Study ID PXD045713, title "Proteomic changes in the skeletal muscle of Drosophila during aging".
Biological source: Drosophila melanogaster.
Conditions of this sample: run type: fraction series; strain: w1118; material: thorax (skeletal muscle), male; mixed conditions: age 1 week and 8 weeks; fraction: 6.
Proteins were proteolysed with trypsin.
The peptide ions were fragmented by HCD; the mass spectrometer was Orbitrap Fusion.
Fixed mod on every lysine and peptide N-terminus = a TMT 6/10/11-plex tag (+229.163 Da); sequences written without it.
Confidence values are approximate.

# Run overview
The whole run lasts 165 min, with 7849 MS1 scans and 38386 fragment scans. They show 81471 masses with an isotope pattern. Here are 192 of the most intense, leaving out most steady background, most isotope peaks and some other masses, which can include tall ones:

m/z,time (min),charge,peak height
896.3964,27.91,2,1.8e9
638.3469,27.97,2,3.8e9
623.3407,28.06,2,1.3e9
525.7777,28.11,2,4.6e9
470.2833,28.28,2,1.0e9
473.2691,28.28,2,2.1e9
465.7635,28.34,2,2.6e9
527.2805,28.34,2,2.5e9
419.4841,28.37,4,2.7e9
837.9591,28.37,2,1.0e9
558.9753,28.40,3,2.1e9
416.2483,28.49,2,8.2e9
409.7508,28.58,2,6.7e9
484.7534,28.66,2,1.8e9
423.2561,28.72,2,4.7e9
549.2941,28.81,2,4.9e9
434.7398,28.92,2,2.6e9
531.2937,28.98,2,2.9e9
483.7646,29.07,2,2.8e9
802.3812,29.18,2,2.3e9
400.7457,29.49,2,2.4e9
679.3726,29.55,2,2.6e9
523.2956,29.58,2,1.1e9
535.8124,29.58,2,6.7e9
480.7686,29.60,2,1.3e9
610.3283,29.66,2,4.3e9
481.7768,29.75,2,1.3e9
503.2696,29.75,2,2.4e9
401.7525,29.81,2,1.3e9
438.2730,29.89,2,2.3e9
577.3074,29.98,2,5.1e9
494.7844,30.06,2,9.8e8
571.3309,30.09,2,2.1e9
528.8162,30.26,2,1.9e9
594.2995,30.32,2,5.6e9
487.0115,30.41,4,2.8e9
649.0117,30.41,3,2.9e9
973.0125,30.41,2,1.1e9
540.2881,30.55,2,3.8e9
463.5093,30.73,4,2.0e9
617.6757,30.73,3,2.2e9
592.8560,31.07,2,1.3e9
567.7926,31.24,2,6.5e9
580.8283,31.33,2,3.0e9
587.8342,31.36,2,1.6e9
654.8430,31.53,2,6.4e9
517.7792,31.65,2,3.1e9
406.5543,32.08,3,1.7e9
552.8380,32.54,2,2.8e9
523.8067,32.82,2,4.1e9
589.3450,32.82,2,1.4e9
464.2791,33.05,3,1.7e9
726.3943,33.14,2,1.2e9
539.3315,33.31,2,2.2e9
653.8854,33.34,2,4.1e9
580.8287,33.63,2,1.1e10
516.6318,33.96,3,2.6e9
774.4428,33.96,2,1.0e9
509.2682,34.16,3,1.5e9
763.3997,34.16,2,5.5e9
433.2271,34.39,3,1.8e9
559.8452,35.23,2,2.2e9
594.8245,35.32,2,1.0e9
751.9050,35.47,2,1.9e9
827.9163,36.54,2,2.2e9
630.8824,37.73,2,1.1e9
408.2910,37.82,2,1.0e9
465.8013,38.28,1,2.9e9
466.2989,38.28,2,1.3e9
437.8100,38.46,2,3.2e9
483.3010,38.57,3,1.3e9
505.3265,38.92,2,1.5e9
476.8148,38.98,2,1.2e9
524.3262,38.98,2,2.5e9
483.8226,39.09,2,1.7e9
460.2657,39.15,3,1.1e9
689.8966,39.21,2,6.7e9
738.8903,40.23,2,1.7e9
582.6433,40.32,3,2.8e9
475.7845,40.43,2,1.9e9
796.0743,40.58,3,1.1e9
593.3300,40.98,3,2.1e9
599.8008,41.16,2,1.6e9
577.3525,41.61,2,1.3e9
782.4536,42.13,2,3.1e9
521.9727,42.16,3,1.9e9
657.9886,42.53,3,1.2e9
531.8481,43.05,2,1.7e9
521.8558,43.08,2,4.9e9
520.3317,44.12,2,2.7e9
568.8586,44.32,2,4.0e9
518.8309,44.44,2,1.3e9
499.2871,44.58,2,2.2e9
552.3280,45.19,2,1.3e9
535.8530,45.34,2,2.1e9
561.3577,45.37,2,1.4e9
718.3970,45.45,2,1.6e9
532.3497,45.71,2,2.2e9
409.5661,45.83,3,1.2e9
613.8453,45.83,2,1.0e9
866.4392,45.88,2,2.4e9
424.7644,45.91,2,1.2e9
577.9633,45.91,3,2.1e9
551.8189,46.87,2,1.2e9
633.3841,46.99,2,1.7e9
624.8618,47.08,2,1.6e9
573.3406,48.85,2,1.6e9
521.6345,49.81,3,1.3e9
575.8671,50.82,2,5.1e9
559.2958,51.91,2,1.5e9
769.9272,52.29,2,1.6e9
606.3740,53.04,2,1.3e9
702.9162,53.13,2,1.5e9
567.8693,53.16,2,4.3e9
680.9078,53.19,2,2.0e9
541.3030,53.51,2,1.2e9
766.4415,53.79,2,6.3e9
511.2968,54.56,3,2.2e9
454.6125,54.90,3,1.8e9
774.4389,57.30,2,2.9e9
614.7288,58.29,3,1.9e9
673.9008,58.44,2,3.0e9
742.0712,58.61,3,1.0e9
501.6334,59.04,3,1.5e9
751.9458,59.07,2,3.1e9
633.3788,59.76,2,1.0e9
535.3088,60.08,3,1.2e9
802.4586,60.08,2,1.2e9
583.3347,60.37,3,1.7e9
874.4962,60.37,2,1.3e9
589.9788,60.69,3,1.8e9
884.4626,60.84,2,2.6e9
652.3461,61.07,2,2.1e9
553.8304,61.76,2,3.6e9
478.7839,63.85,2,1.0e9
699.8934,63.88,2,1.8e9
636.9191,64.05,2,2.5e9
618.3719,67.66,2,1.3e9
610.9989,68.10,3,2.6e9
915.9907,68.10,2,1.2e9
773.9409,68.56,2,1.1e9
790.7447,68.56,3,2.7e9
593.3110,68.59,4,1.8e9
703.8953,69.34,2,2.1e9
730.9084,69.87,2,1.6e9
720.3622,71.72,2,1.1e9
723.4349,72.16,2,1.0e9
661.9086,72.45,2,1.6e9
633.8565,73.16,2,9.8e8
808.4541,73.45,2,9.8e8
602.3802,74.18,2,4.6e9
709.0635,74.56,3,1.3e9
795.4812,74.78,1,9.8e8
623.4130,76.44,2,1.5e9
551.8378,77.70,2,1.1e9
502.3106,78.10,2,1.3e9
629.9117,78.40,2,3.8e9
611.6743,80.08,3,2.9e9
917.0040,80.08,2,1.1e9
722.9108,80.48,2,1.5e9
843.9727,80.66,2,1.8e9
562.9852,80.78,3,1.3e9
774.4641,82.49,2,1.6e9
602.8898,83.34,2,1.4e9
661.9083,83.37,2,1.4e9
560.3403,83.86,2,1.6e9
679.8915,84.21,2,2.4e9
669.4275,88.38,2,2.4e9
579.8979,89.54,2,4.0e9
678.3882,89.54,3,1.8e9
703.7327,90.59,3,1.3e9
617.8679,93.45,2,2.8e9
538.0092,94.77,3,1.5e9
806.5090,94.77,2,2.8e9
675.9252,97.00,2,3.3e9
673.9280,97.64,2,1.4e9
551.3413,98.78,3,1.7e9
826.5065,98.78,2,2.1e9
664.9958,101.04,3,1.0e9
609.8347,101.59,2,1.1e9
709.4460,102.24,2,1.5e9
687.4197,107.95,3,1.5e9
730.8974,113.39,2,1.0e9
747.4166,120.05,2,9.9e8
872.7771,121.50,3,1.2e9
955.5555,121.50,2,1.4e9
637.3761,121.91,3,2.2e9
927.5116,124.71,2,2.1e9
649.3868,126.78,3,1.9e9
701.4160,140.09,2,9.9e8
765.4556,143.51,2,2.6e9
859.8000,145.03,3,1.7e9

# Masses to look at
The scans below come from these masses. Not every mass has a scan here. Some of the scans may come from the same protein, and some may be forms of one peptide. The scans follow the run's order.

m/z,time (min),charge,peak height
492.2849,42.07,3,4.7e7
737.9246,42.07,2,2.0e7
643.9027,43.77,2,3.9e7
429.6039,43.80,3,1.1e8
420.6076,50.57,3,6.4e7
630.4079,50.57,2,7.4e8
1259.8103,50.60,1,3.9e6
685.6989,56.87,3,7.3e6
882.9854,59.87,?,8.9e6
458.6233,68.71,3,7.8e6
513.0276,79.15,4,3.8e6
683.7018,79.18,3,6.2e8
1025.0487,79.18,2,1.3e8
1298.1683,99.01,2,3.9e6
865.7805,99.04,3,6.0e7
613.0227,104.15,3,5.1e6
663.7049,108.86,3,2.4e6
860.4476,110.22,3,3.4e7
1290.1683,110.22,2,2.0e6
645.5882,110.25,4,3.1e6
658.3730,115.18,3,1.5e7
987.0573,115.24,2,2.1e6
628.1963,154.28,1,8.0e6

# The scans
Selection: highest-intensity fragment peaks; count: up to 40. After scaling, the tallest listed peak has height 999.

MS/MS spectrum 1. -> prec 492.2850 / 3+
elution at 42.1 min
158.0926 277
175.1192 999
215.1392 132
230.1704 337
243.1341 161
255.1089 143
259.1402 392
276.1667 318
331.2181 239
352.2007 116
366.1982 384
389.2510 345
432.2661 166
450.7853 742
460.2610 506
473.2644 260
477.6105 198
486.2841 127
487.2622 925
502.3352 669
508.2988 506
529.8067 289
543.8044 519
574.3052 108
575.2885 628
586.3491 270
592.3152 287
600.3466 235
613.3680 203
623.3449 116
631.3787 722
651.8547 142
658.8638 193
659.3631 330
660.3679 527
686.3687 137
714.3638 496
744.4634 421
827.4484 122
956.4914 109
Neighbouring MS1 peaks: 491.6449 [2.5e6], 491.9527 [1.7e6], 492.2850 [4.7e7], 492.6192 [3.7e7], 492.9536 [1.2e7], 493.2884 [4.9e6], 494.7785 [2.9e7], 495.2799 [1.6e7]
Proposed peptide: TEDRIELITR
Match confidence: 0.99
Close rivals: none
Protein: Hulk, isoform F (hlk, E1JGY6)
What each peak is:
- 158.09: y1-NH3
- 175.12: y1
- 215.14: int(IT)
- 230.17: intact tag
- 243.13: int(IE)
- 259.14: y2-NH3
- 276.17: y2
- 331.22: b1
- 366.20: b4^2
- 389.25: y3
- 432.27: a2
- 450.79: y7^2
- 460.26: b2
- 486.28: prec-H2O^3
- 487.26: b6^2
- 502.34: y4
- 508.30: y8^2
- 543.80: b7^2
- 575.29: b3
- 600.35: b8^2
- 613.37: y5-H2O
- 631.38: y5
- 714.36: b4-NH3
- 744.46: y6
- 827.45: b5-NH3
- 956.49: b6-NH3

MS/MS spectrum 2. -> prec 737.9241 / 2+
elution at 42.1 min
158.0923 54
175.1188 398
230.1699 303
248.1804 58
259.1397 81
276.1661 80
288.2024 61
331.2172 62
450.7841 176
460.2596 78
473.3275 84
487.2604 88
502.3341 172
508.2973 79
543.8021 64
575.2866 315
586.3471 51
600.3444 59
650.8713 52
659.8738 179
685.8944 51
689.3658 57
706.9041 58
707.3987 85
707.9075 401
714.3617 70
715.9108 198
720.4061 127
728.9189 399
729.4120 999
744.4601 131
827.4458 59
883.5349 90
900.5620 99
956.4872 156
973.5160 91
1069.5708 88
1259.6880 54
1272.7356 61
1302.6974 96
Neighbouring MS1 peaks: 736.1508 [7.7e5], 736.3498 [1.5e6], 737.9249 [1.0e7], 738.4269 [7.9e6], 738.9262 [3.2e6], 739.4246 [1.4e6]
The same neutral mass as scan 1, at another charge and at about the same time. The peaks in common include scan 1's b7^2, b8^2, y1, y2, y4, y6, y7^2 and y8^2.
Proposed peptide: TEDRIELITR
Match confidence: 0.99
Close rivals: none
Protein: Hulk, isoform F (hlk, E1JGY6)
What each peak is:
- 158.09: y1-NH3
- 175.12: y1
- 230.17: intact tag
- 259.14: y2-NH3
- 276.17: y2
- 331.22: b1
- 450.78: y7^2
- 460.26: b2
- 487.26: b6^2
- 502.33: y4
- 508.30: y8^2
- 543.80: b7^2
- 575.29: b3
- 600.34: b8^2
- 650.87: b9^2
- 714.36: b4-NH3
- 728.92: prec-H2O^2
- 729.41: prec-NH3^2
- 744.46: y6
- 827.45: b5-NH3
- 883.53: y7-NH3
- 900.56: y7
- 956.49: b6-NH3
- 973.52: b6
- 1069.57: b7-NH3

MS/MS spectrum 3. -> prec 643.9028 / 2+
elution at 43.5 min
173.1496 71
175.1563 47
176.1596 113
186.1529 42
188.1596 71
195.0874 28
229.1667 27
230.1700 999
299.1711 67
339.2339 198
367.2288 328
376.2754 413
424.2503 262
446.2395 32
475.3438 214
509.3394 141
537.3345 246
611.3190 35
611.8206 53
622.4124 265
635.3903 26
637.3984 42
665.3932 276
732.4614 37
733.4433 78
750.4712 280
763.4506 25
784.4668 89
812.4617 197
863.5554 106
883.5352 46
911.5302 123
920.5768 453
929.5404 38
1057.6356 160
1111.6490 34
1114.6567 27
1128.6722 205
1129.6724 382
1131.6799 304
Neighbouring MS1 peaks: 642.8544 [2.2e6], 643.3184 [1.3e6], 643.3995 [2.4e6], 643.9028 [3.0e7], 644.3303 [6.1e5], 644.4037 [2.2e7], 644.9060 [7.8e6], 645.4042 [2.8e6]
Proposed peptide: HGIQFVK
Match confidence: 0.99
Close rivals: none
Protein: Hulk, isoform F (hlk, E1JGY6)
What each peak is:
- 230.17: intact tag
- 299.17: int(GIQ)
- 339.23: a1
- 367.23: b1
- 376.28: y1
- 424.25: b2
- 446.24: int(GIQF)
- 475.34: y2
- 509.34: a3
- 537.33: b3
- 622.41: y3
- 635.39: prec-NH3^2
- 637.40: a4
- 665.39: b4
- 732.46: y4-H2O
- 733.44: y4-NH3
- 750.47: y4
- 784.47: a5
- 812.46: b5
- 863.56: y5
- 883.54: a6
- 911.53: b6
- 920.58: y6

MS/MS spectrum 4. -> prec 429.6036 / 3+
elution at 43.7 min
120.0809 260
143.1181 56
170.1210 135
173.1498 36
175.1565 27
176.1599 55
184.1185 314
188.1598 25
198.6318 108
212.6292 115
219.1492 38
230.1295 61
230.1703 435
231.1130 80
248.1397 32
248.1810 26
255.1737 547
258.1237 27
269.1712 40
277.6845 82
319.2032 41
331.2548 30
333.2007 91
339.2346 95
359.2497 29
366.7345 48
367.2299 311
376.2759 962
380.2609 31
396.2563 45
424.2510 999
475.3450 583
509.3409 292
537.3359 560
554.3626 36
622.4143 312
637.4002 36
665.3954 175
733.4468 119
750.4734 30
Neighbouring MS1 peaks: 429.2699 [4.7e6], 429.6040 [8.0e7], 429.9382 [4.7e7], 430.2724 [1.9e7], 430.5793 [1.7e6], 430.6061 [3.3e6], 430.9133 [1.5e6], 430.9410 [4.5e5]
The same neutral mass as scan 3, in a different charge state and at about the same time. Shared peaks include that scan's b1, b2, b3, b4, y1, y2, y3 and y4.
Proposed peptide: HGIQFVK
Match confidence: 0.99
Close rivals: none
Protein: Hulk, isoform F (hlk, E1JGY6)
What each peak is:
- 120.08: imm(F)
- 184.12: b1^2
- 212.63: b2^2
- 230.17: intact tag
- 269.17: b3^2
- 333.20: b4^2
- 339.23: a1
- 359.25: y1-NH3
- 367.23: b1
- 376.28: y1
- 396.26: a2
- 424.25: b2
- 475.35: y2
- 509.34: a3
- 537.34: b3
- 622.41: y3
- 637.40: a4
- 665.40: b4
- 733.45: y4-NH3
- 750.47: y4

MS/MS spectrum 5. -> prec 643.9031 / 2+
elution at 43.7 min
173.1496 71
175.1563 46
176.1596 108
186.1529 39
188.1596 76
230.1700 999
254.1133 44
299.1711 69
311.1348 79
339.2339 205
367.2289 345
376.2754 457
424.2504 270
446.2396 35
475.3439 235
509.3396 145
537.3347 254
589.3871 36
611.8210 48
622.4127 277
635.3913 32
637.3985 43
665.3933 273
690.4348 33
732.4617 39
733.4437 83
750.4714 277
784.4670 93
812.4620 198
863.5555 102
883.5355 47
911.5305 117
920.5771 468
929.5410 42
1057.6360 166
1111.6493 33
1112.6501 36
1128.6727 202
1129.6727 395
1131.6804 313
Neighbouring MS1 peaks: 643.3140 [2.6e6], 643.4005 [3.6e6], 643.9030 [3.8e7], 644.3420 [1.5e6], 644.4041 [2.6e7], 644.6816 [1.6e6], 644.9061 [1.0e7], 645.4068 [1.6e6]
Same precursor as scan 3 and at about the same time. Recurring here: scan 3's b5, b6, y1, y2, y3, y4, y5 and y6.
Proposed peptide: HGIQFVK
Match confidence: 0.99
Close rivals: none
Protein: Hulk, isoform F (hlk, E1JGY6)
What each peak is:
- 230.17: intact tag
- 299.17: int(GIQ)
- 339.23: a1
- 367.23: b1
- 376.28: y1
- 424.25: b2
- 446.24: int(GIQF)
- 475.34: y2
- 509.34: a3
- 537.33: b3
- 622.41: y3
- 635.39: prec-NH3^2
- 637.40: a4
- 665.39: b4
- 732.46: y4-H2O
- 733.44: y4-NH3
- 750.47: y4
- 784.47: a5
- 812.46: b5
- 863.56: y5
- 883.54: a6
- 911.53: b6
- 920.58: y6

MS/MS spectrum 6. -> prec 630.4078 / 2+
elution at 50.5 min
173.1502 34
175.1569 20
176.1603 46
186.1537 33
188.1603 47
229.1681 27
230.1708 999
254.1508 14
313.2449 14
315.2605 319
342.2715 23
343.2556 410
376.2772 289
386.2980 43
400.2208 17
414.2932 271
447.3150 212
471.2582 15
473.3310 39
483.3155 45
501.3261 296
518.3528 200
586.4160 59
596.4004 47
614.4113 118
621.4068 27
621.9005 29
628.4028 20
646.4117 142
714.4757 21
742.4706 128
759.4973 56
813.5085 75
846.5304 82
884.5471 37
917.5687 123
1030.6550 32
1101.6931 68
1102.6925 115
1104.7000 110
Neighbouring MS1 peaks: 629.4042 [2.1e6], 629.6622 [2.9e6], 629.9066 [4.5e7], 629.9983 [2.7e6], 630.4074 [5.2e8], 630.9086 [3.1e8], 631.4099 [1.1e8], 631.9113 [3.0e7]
Proposed peptide: IASIQAAK
Match confidence: 0.99
Close rivals: none
Protein: Hulk, isoform F (hlk, E1JGY6)
What each peak is:
- 230.17: intact tag
- 315.26: a1
- 343.26: b1
- 376.28: y1
- 386.30: a2
- 400.22: int(ASIQ)
- 414.29: b2
- 447.32: y2
- 473.33: a3
- 483.32: b3-H2O
- 501.33: b3
- 518.35: y3
- 586.42: a4
- 596.40: b4-H2O
- 614.41: b4
- 621.41: prec-H2O^2
- 621.90: prec-NH3^2
- 628.40: y4-H2O
- 646.41: y4
- 714.48: a5
- 742.47: b5
- 759.50: y5
- 813.51: b6
- 846.53: y6
- 884.55: b7
- 917.57: y7

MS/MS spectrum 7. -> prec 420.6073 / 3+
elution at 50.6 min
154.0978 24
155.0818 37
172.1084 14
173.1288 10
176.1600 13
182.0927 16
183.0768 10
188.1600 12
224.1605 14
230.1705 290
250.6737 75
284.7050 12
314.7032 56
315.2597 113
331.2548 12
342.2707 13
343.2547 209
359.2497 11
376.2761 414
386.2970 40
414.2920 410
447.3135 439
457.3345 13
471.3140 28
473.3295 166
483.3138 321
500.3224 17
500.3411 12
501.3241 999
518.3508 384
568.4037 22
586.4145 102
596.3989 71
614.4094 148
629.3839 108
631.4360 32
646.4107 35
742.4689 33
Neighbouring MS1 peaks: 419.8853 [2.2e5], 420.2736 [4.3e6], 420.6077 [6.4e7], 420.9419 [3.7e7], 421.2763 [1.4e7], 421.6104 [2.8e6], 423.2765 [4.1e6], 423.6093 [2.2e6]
The same neutral mass as scan 6, at another charge and at about the same time. Recurring here: scan 6's b2, b3, b4, b5, y1, y2, y3 and y4.
Proposed peptide: IASIQAAK
Match confidence: 0.99
Close rivals: none
Protein: Hulk, isoform F (hlk, E1JGY6)
What each peak is:
- 224.16: y2^2
- 230.17: intact tag
- 315.26: a1
- 343.25: b1
- 359.25: y1-NH3
- 376.28: y1
- 386.30: a2
- 414.29: b2
- 447.31: y2
- 473.33: a3
- 483.31: b3-H2O
- 500.34: y3-H2O
- 501.32: b3
- 518.35: y3
- 586.41: a4
- 596.40: b4-H2O
- 614.41: b4
- 629.38: y4-NH3
- 646.41: y4
- 742.47: b5

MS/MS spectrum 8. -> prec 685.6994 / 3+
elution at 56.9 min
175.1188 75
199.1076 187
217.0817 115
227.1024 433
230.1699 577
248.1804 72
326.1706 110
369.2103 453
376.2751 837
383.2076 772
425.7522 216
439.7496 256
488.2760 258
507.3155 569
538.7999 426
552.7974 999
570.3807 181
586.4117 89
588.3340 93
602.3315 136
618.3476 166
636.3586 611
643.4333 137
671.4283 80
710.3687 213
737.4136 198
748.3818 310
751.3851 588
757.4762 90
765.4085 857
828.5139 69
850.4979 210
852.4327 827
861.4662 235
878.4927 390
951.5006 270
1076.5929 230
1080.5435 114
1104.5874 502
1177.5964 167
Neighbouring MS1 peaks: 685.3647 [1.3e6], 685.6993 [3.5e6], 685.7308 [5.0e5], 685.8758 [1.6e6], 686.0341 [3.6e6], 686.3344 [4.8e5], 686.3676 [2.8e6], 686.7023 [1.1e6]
Proposed peptide: RYSEIPEVTDEMK
Match confidence: 0.99
Close rivals: none
Protein: Hulk, isoform F (hlk, E1JGY6)
What each peak is:
- 199.11: int(PE-CO)
- 217.08: int(SE)
- 227.10: int(PE)
- 230.17: intact tag
- 326.17: int(PEV)
- 376.28: y1
- 383.21: b4^2
- 439.75: b5^2
- 488.28: b6^2
- 507.32: y2
- 552.80: b7^2
- 602.33: b8^2
- 618.35: y3-H2O
- 710.37: b10^2
- 737.41: a4
- 748.38: b4-NH3
- 751.39: y4
- 765.41: b4
- 850.50: a5
- 852.43: y5
- 861.47: b5-NH3
- 878.49: b5
- 951.50: y6
- 1076.59: a7
- 1080.54: y7
- 1104.59: b7
- 1177.60: y8

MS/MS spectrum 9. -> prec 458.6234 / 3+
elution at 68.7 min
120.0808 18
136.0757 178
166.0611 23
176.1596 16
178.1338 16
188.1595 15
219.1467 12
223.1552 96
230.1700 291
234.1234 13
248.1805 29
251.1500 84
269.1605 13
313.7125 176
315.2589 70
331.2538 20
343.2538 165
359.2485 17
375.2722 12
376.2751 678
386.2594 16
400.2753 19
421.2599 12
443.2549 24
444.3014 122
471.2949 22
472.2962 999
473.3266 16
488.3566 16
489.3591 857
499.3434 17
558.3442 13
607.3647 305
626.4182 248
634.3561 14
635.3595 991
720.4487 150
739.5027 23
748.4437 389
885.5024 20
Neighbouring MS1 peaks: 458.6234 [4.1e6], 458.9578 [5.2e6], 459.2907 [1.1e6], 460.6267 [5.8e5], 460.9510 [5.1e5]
Proposed peptide: LEYIHLK
Match confidence: 0.99
Close rivals: none
Protein: Casein kinase I isoform alpha (CkIalpha, P54367)
What each peak is:
- 136.08: imm(Y)
- 223.16: int(IH-CO)
- 230.17: intact tag
- 251.15: int(IH)
- 313.71: y3^2
- 315.26: a1
- 343.25: b1
- 359.25: y1-NH3
- 376.28: y1
- 443.25: b5^2
- 444.30: a2
- 472.30: b2
- 489.36: y2
- 607.36: a3
- 626.42: y3
- 635.36: b3
- 720.45: a4
- 739.50: y4
- 748.44: b4
- 885.50: b5

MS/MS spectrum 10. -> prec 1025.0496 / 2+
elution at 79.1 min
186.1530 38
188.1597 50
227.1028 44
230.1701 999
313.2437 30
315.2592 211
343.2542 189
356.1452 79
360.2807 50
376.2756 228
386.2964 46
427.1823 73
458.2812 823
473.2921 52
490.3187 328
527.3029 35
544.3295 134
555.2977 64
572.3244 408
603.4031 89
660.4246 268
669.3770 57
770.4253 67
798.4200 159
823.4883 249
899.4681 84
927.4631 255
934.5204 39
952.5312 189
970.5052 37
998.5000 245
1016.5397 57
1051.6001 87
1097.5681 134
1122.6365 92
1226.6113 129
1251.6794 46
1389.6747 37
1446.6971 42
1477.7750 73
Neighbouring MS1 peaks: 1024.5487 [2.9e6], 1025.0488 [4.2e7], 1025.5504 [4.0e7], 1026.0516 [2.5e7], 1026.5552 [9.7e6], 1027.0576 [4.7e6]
Proposed peptide: IDNPEEAVEYGINK
Match confidence: 0.99
Close rivals: none
Protein: Hulk, isoform F (hlk, E1JGY6)
What each peak is:
- 227.10: int(PE)
- 230.17: intact tag
- 315.26: a1
- 343.25: b1
- 356.15: int(PEE)
- 376.28: y1
- 427.18: int(PEEA)
- 458.28: b2
- 473.29: y2-NH3
- 490.32: y2
- 544.33: a3
- 555.30: b3-NH3
- 572.32: b3
- 603.40: y3
- 660.42: y4
- 669.38: b4
- 770.43: a5
- 798.42: b5
- 823.49: y5
- 899.47: a6
- 927.46: b6
- 934.52: y6-H2O
- 952.53: y6
- 970.51: a7
- 998.50: b7
- 1016.54: prec-NH3^2
- 1051.60: y7
- 1097.57: b8
- 1122.64: y8
- 1226.61: b9
- 1251.68: y9
- 1389.67: b10
- 1446.70: b11
- 1477.78: y11

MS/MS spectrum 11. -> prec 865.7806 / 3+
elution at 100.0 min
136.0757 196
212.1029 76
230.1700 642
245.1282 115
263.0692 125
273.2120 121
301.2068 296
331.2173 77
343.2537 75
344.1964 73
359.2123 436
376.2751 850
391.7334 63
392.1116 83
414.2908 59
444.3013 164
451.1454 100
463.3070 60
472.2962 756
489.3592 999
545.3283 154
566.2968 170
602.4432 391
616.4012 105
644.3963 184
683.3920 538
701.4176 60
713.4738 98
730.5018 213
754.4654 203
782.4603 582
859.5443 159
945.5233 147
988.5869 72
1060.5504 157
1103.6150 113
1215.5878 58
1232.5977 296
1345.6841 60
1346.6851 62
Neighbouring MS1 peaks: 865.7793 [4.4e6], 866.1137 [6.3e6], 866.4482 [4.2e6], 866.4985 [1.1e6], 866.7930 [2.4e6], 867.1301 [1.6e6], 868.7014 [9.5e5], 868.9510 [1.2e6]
Proposed peptide: EIPNVYDGDLM[Oxidation]DEEQILK
Match confidence: 0.99
Close rivals: none
Protein: Hulk, isoform F (hlk, E1JGY6)
What each peak is:
- 136.08: imm(Y)
- 212.10: int(PN)
- 230.17: intact tag
- 263.07: int(M[Oxidation]D)
- 331.22: a1
- 359.21: b1
- 376.28: y1
- 392.11: int(M[Oxidation]DE)
- 444.30: a2
- 451.15: int(YDGD)
- 472.30: b2
- 489.36: y2
- 602.44: y3
- 683.39: b4
- 713.47: y4-NH3
- 730.50: y4
- 754.47: a5
- 782.46: b5
- 859.54: y5
- 945.52: b6
- 988.59: y6
- 1060.55: b7
- 1103.62: y7
- 1232.60: b9
- 1345.68: b10
- 1346.69: b10 iso1

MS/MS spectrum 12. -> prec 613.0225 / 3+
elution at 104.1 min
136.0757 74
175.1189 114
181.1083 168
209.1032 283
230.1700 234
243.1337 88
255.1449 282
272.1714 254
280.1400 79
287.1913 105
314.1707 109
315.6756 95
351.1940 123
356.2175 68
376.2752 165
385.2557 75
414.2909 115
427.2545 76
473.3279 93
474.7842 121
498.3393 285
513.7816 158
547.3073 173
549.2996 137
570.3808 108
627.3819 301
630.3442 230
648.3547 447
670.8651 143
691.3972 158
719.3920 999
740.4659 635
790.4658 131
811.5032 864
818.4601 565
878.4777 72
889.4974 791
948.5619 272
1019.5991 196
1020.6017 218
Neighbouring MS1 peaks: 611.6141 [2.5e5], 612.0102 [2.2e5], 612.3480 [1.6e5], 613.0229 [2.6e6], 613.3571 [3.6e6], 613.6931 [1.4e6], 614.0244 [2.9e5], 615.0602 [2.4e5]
Proposed peptide: GPYTAVAHALEIIPR
Match confidence: 0.99
Close rivals: none
Protein: T-complex protein 1 subunit gamma (CCT3, P48605)
What each peak is:
- 136.08: imm(Y)
- 175.12: y1
- 181.11: int(AH-CO)
- 209.10: int(AH)
- 230.17: intact tag
- 243.13: int(LE)
- 255.14: y2-NH3
- 272.17: y2
- 280.14: int(AHA)
- 287.19: b1
- 314.17: int(ALE)
- 356.22: int(LEI)
- 385.26: y3
- 427.25: int(ALEI)
- 474.78: y8^2
- 498.34: y4
- 513.78: b8^2
- 547.31: b3
- 549.30: b9^2
- 627.38: y5
- 630.34: b4-H2O
- 648.35: b4
- 691.40: a5
- 719.39: b5
- 740.47: y6
- 790.47: a6
- 811.50: y7
- 818.46: b6
- 889.50: b7
- 948.56: y8
- 1019.60: y9
- 1020.60: y9 iso1

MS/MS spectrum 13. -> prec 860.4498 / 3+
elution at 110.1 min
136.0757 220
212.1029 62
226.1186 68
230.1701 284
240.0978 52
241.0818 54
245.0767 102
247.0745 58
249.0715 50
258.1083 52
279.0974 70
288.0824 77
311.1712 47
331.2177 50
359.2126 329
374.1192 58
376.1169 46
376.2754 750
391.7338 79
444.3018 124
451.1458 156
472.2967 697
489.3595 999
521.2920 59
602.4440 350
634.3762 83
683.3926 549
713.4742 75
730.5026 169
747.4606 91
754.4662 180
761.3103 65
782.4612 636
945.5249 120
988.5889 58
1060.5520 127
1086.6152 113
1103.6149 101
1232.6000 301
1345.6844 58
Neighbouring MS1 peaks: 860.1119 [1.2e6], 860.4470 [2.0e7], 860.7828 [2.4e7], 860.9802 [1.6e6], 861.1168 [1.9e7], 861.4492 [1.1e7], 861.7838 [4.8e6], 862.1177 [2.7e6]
Relative to scan 11, the neutral mass is about 15.99 Da lighter. Recurring here: that scan's b9, b10, y1, y2, y3, y4, y6 and y7.
Proposed peptide: EIPNVYDGDLMDEEQILK
Match confidence: 0.99
Close rivals: none
Protein: Hulk, isoform F (hlk, E1JGY6)
What each peak is:
- 136.08: imm(Y)
- 212.10: int(PN)
- 230.17: intact tag
- 240.10: int(EQ-H2O)
- 245.08: int(DE)
- 247.07: int(MD)
- 258.11: int(EQ)
- 279.10: int(YD)
- 288.08: int(DGD)
- 311.17: int(PNV)
- 331.22: a1
- 359.21: b1
- 374.12: int(DEE)
- 376.12: int(MDE)
- 376.28: y1
- 444.30: a2
- 451.15: int(YDGD)
- 472.30: b2
- 489.36: y2
- 602.44: y3
- 683.39: b4
- 713.47: y4-NH3
- 730.50: y4
- 754.47: a5
- 782.46: b5
- 945.52: b6
- 988.59: y6
- 1060.55: b7
- 1103.61: y7
- 1232.60: b9
- 1345.68: b10

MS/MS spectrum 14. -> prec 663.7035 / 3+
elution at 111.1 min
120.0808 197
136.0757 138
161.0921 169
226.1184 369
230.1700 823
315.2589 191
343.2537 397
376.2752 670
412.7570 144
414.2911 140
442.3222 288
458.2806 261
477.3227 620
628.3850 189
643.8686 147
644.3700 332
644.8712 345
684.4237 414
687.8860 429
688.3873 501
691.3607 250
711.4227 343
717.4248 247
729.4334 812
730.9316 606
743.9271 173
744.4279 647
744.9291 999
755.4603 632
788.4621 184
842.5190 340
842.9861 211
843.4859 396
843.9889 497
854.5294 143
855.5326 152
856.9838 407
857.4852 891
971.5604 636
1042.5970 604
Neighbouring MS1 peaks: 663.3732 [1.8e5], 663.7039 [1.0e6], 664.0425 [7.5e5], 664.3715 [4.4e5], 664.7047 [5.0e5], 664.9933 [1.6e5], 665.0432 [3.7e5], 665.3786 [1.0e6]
Proposed peptide: LVAGGGAVEM[Oxidation]AASQLLTR
Match confidence: 0.90
Close rivals: none
Protein: T-complex protein 1 subunit gamma (CCT3, P48605)
What each peak is:
- 230.17: intact tag
- 315.26: a1
- 343.25: b1
- 442.32: b2
- 684.42: b6
- 717.42: y6
- 755.46: b7
- 788.46: y7
- 854.53: b8
- 855.53: b8 iso1

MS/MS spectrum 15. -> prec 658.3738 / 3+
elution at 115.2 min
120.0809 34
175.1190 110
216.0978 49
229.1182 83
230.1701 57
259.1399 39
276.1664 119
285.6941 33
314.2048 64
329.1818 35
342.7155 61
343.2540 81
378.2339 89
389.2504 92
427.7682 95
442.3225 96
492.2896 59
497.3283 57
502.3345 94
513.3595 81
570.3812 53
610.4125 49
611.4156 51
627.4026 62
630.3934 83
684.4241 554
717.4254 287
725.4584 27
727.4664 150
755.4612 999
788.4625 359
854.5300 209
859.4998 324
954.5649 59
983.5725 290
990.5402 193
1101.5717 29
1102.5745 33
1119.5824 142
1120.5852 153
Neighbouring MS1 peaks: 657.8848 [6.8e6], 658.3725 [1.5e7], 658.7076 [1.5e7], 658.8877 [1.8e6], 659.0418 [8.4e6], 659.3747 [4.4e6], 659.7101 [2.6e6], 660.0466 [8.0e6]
Against scan 14, this peptide measures about 15.99 Da lighter. Recurring here: scan 14's b1, b2, b6, b7, b8, y6 and y7.
Proposed peptide: LVAGGGAVEMAASQLLTR
Match confidence: 0.99
Close rivals: none
Protein: T-complex protein 1 subunit gamma (CCT3, P48605)
What each peak is:
- 175.12: y1
- 216.10: int(SQ)
- 229.12: int(VE)
- 230.17: intact tag
- 259.14: y2-NH3
- 276.17: y2
- 329.18: int(SQL)
- 343.25: b1
- 389.25: y3
- 442.32: b2
- 502.33: y4
- 513.36: b3
- 570.38: b4
- 627.40: b5
- 630.39: y5
- 684.42: b6
- 717.43: y6
- 727.47: a7
- 755.46: b7
- 788.46: y7
- 854.53: b8
- 859.50: y8
- 983.57: b9
- 990.54: y9
- 1101.57: y10-H2O
- 1102.57: y10-H2O iso1
- 1119.58: y10
- 1120.59: y10 iso1

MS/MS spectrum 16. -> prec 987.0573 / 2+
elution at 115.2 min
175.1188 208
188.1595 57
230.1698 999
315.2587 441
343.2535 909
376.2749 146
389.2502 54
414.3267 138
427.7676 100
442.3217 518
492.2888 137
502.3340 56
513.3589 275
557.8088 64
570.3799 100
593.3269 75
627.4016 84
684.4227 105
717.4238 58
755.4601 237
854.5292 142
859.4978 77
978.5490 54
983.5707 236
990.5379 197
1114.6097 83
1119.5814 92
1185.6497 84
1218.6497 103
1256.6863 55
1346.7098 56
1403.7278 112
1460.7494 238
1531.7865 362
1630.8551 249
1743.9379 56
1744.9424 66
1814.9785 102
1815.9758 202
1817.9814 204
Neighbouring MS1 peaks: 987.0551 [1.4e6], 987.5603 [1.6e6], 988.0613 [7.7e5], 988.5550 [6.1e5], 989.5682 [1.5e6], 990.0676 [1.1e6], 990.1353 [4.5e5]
Same neutral mass as scan 15, in a different charge state and at about the same time. The peaks in common include scan 15's b9, y1, y3, y4, y6, y8, y9 and y10.
Proposed peptide: LVAGGGAVEMAASQLLTR
Match confidence: 0.99
Close rivals: none
Protein: T-complex protein 1 subunit gamma (CCT3, P48605)
What each peak is:
- 175.12: y1
- 230.17: intact tag
- 315.26: a1
- 343.25: b1
- 389.25: y3
- 414.33: a2
- 442.32: b2
- 502.33: y4
- 513.36: b3
- 570.38: b4
- 627.40: b5
- 684.42: b6
- 717.42: y6
- 755.46: b7
- 854.53: b8
- 859.50: y8
- 978.55: prec-NH3^2
- 983.57: b9
- 990.54: y9
- 1114.61: b10
- 1119.58: y10
- 1185.65: b11
- 1218.65: y11
- 1256.69: b12
- 1346.71: y13
- 1403.73: y14
- 1460.75: y15
- 1531.79: y16
- 1630.86: y17

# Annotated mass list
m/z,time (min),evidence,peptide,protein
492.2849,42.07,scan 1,TEDRIELITR,hlk
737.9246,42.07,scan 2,TEDRIELITR,hlk
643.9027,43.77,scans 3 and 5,HGIQFVK,hlk
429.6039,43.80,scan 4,HGIQFVK,hlk
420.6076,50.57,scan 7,IASIQAAK,hlk
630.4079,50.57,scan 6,IASIQAAK,hlk
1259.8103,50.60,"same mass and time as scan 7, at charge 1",IASIQAAK,hlk
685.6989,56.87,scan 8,RYSEIPEVTDEMK,hlk
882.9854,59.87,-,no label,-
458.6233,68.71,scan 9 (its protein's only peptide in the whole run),LEYIHLK,CkIalpha (rests on one peptide)
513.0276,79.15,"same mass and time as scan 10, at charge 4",IDNPEEAVEYGINK,hlk
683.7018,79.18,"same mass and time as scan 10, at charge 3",IDNPEEAVEYGINK,hlk
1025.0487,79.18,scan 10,IDNPEEAVEYGINK,hlk
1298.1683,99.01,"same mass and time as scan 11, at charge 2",EIPNVYDGDLM[Oxidation]DEEQILK,hlk
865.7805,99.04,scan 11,EIPNVYDGDLM[Oxidation]DEEQILK,hlk
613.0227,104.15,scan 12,GPYTAVAHALEIIPR,CCT3
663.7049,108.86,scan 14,LVAGGGAVEM[Oxidation]AASQLLTR,CCT3
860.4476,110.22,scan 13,EIPNVYDGDLMDEEQILK,hlk
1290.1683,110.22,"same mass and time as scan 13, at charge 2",EIPNVYDGDLMDEEQILK,hlk
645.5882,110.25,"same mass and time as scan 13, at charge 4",EIPNVYDGDLMDEEQILK,hlk
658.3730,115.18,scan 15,LVAGGGAVEMAASQLLTR,CCT3
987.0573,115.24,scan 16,LVAGGGAVEMAASQLLTR,CCT3
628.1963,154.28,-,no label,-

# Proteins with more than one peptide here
- Scans 1, 2, 3, 4, 5, 6, 7, 8, 10, 11 and 13: 6 peptides of Hulk, isoform F (hlk, E1JGY6). These scans cover residues 325-331, 355-372, 437-450, 589-601, 1421-1430 and 1587-1594 of its 1786 residues.
- Scans 12, 14, 15 and 16: 2 peptides of T-complex protein 1 subunit gamma (CCT3, P48605). These scans cover residues 409-426 and 431-445 of its 544 residues.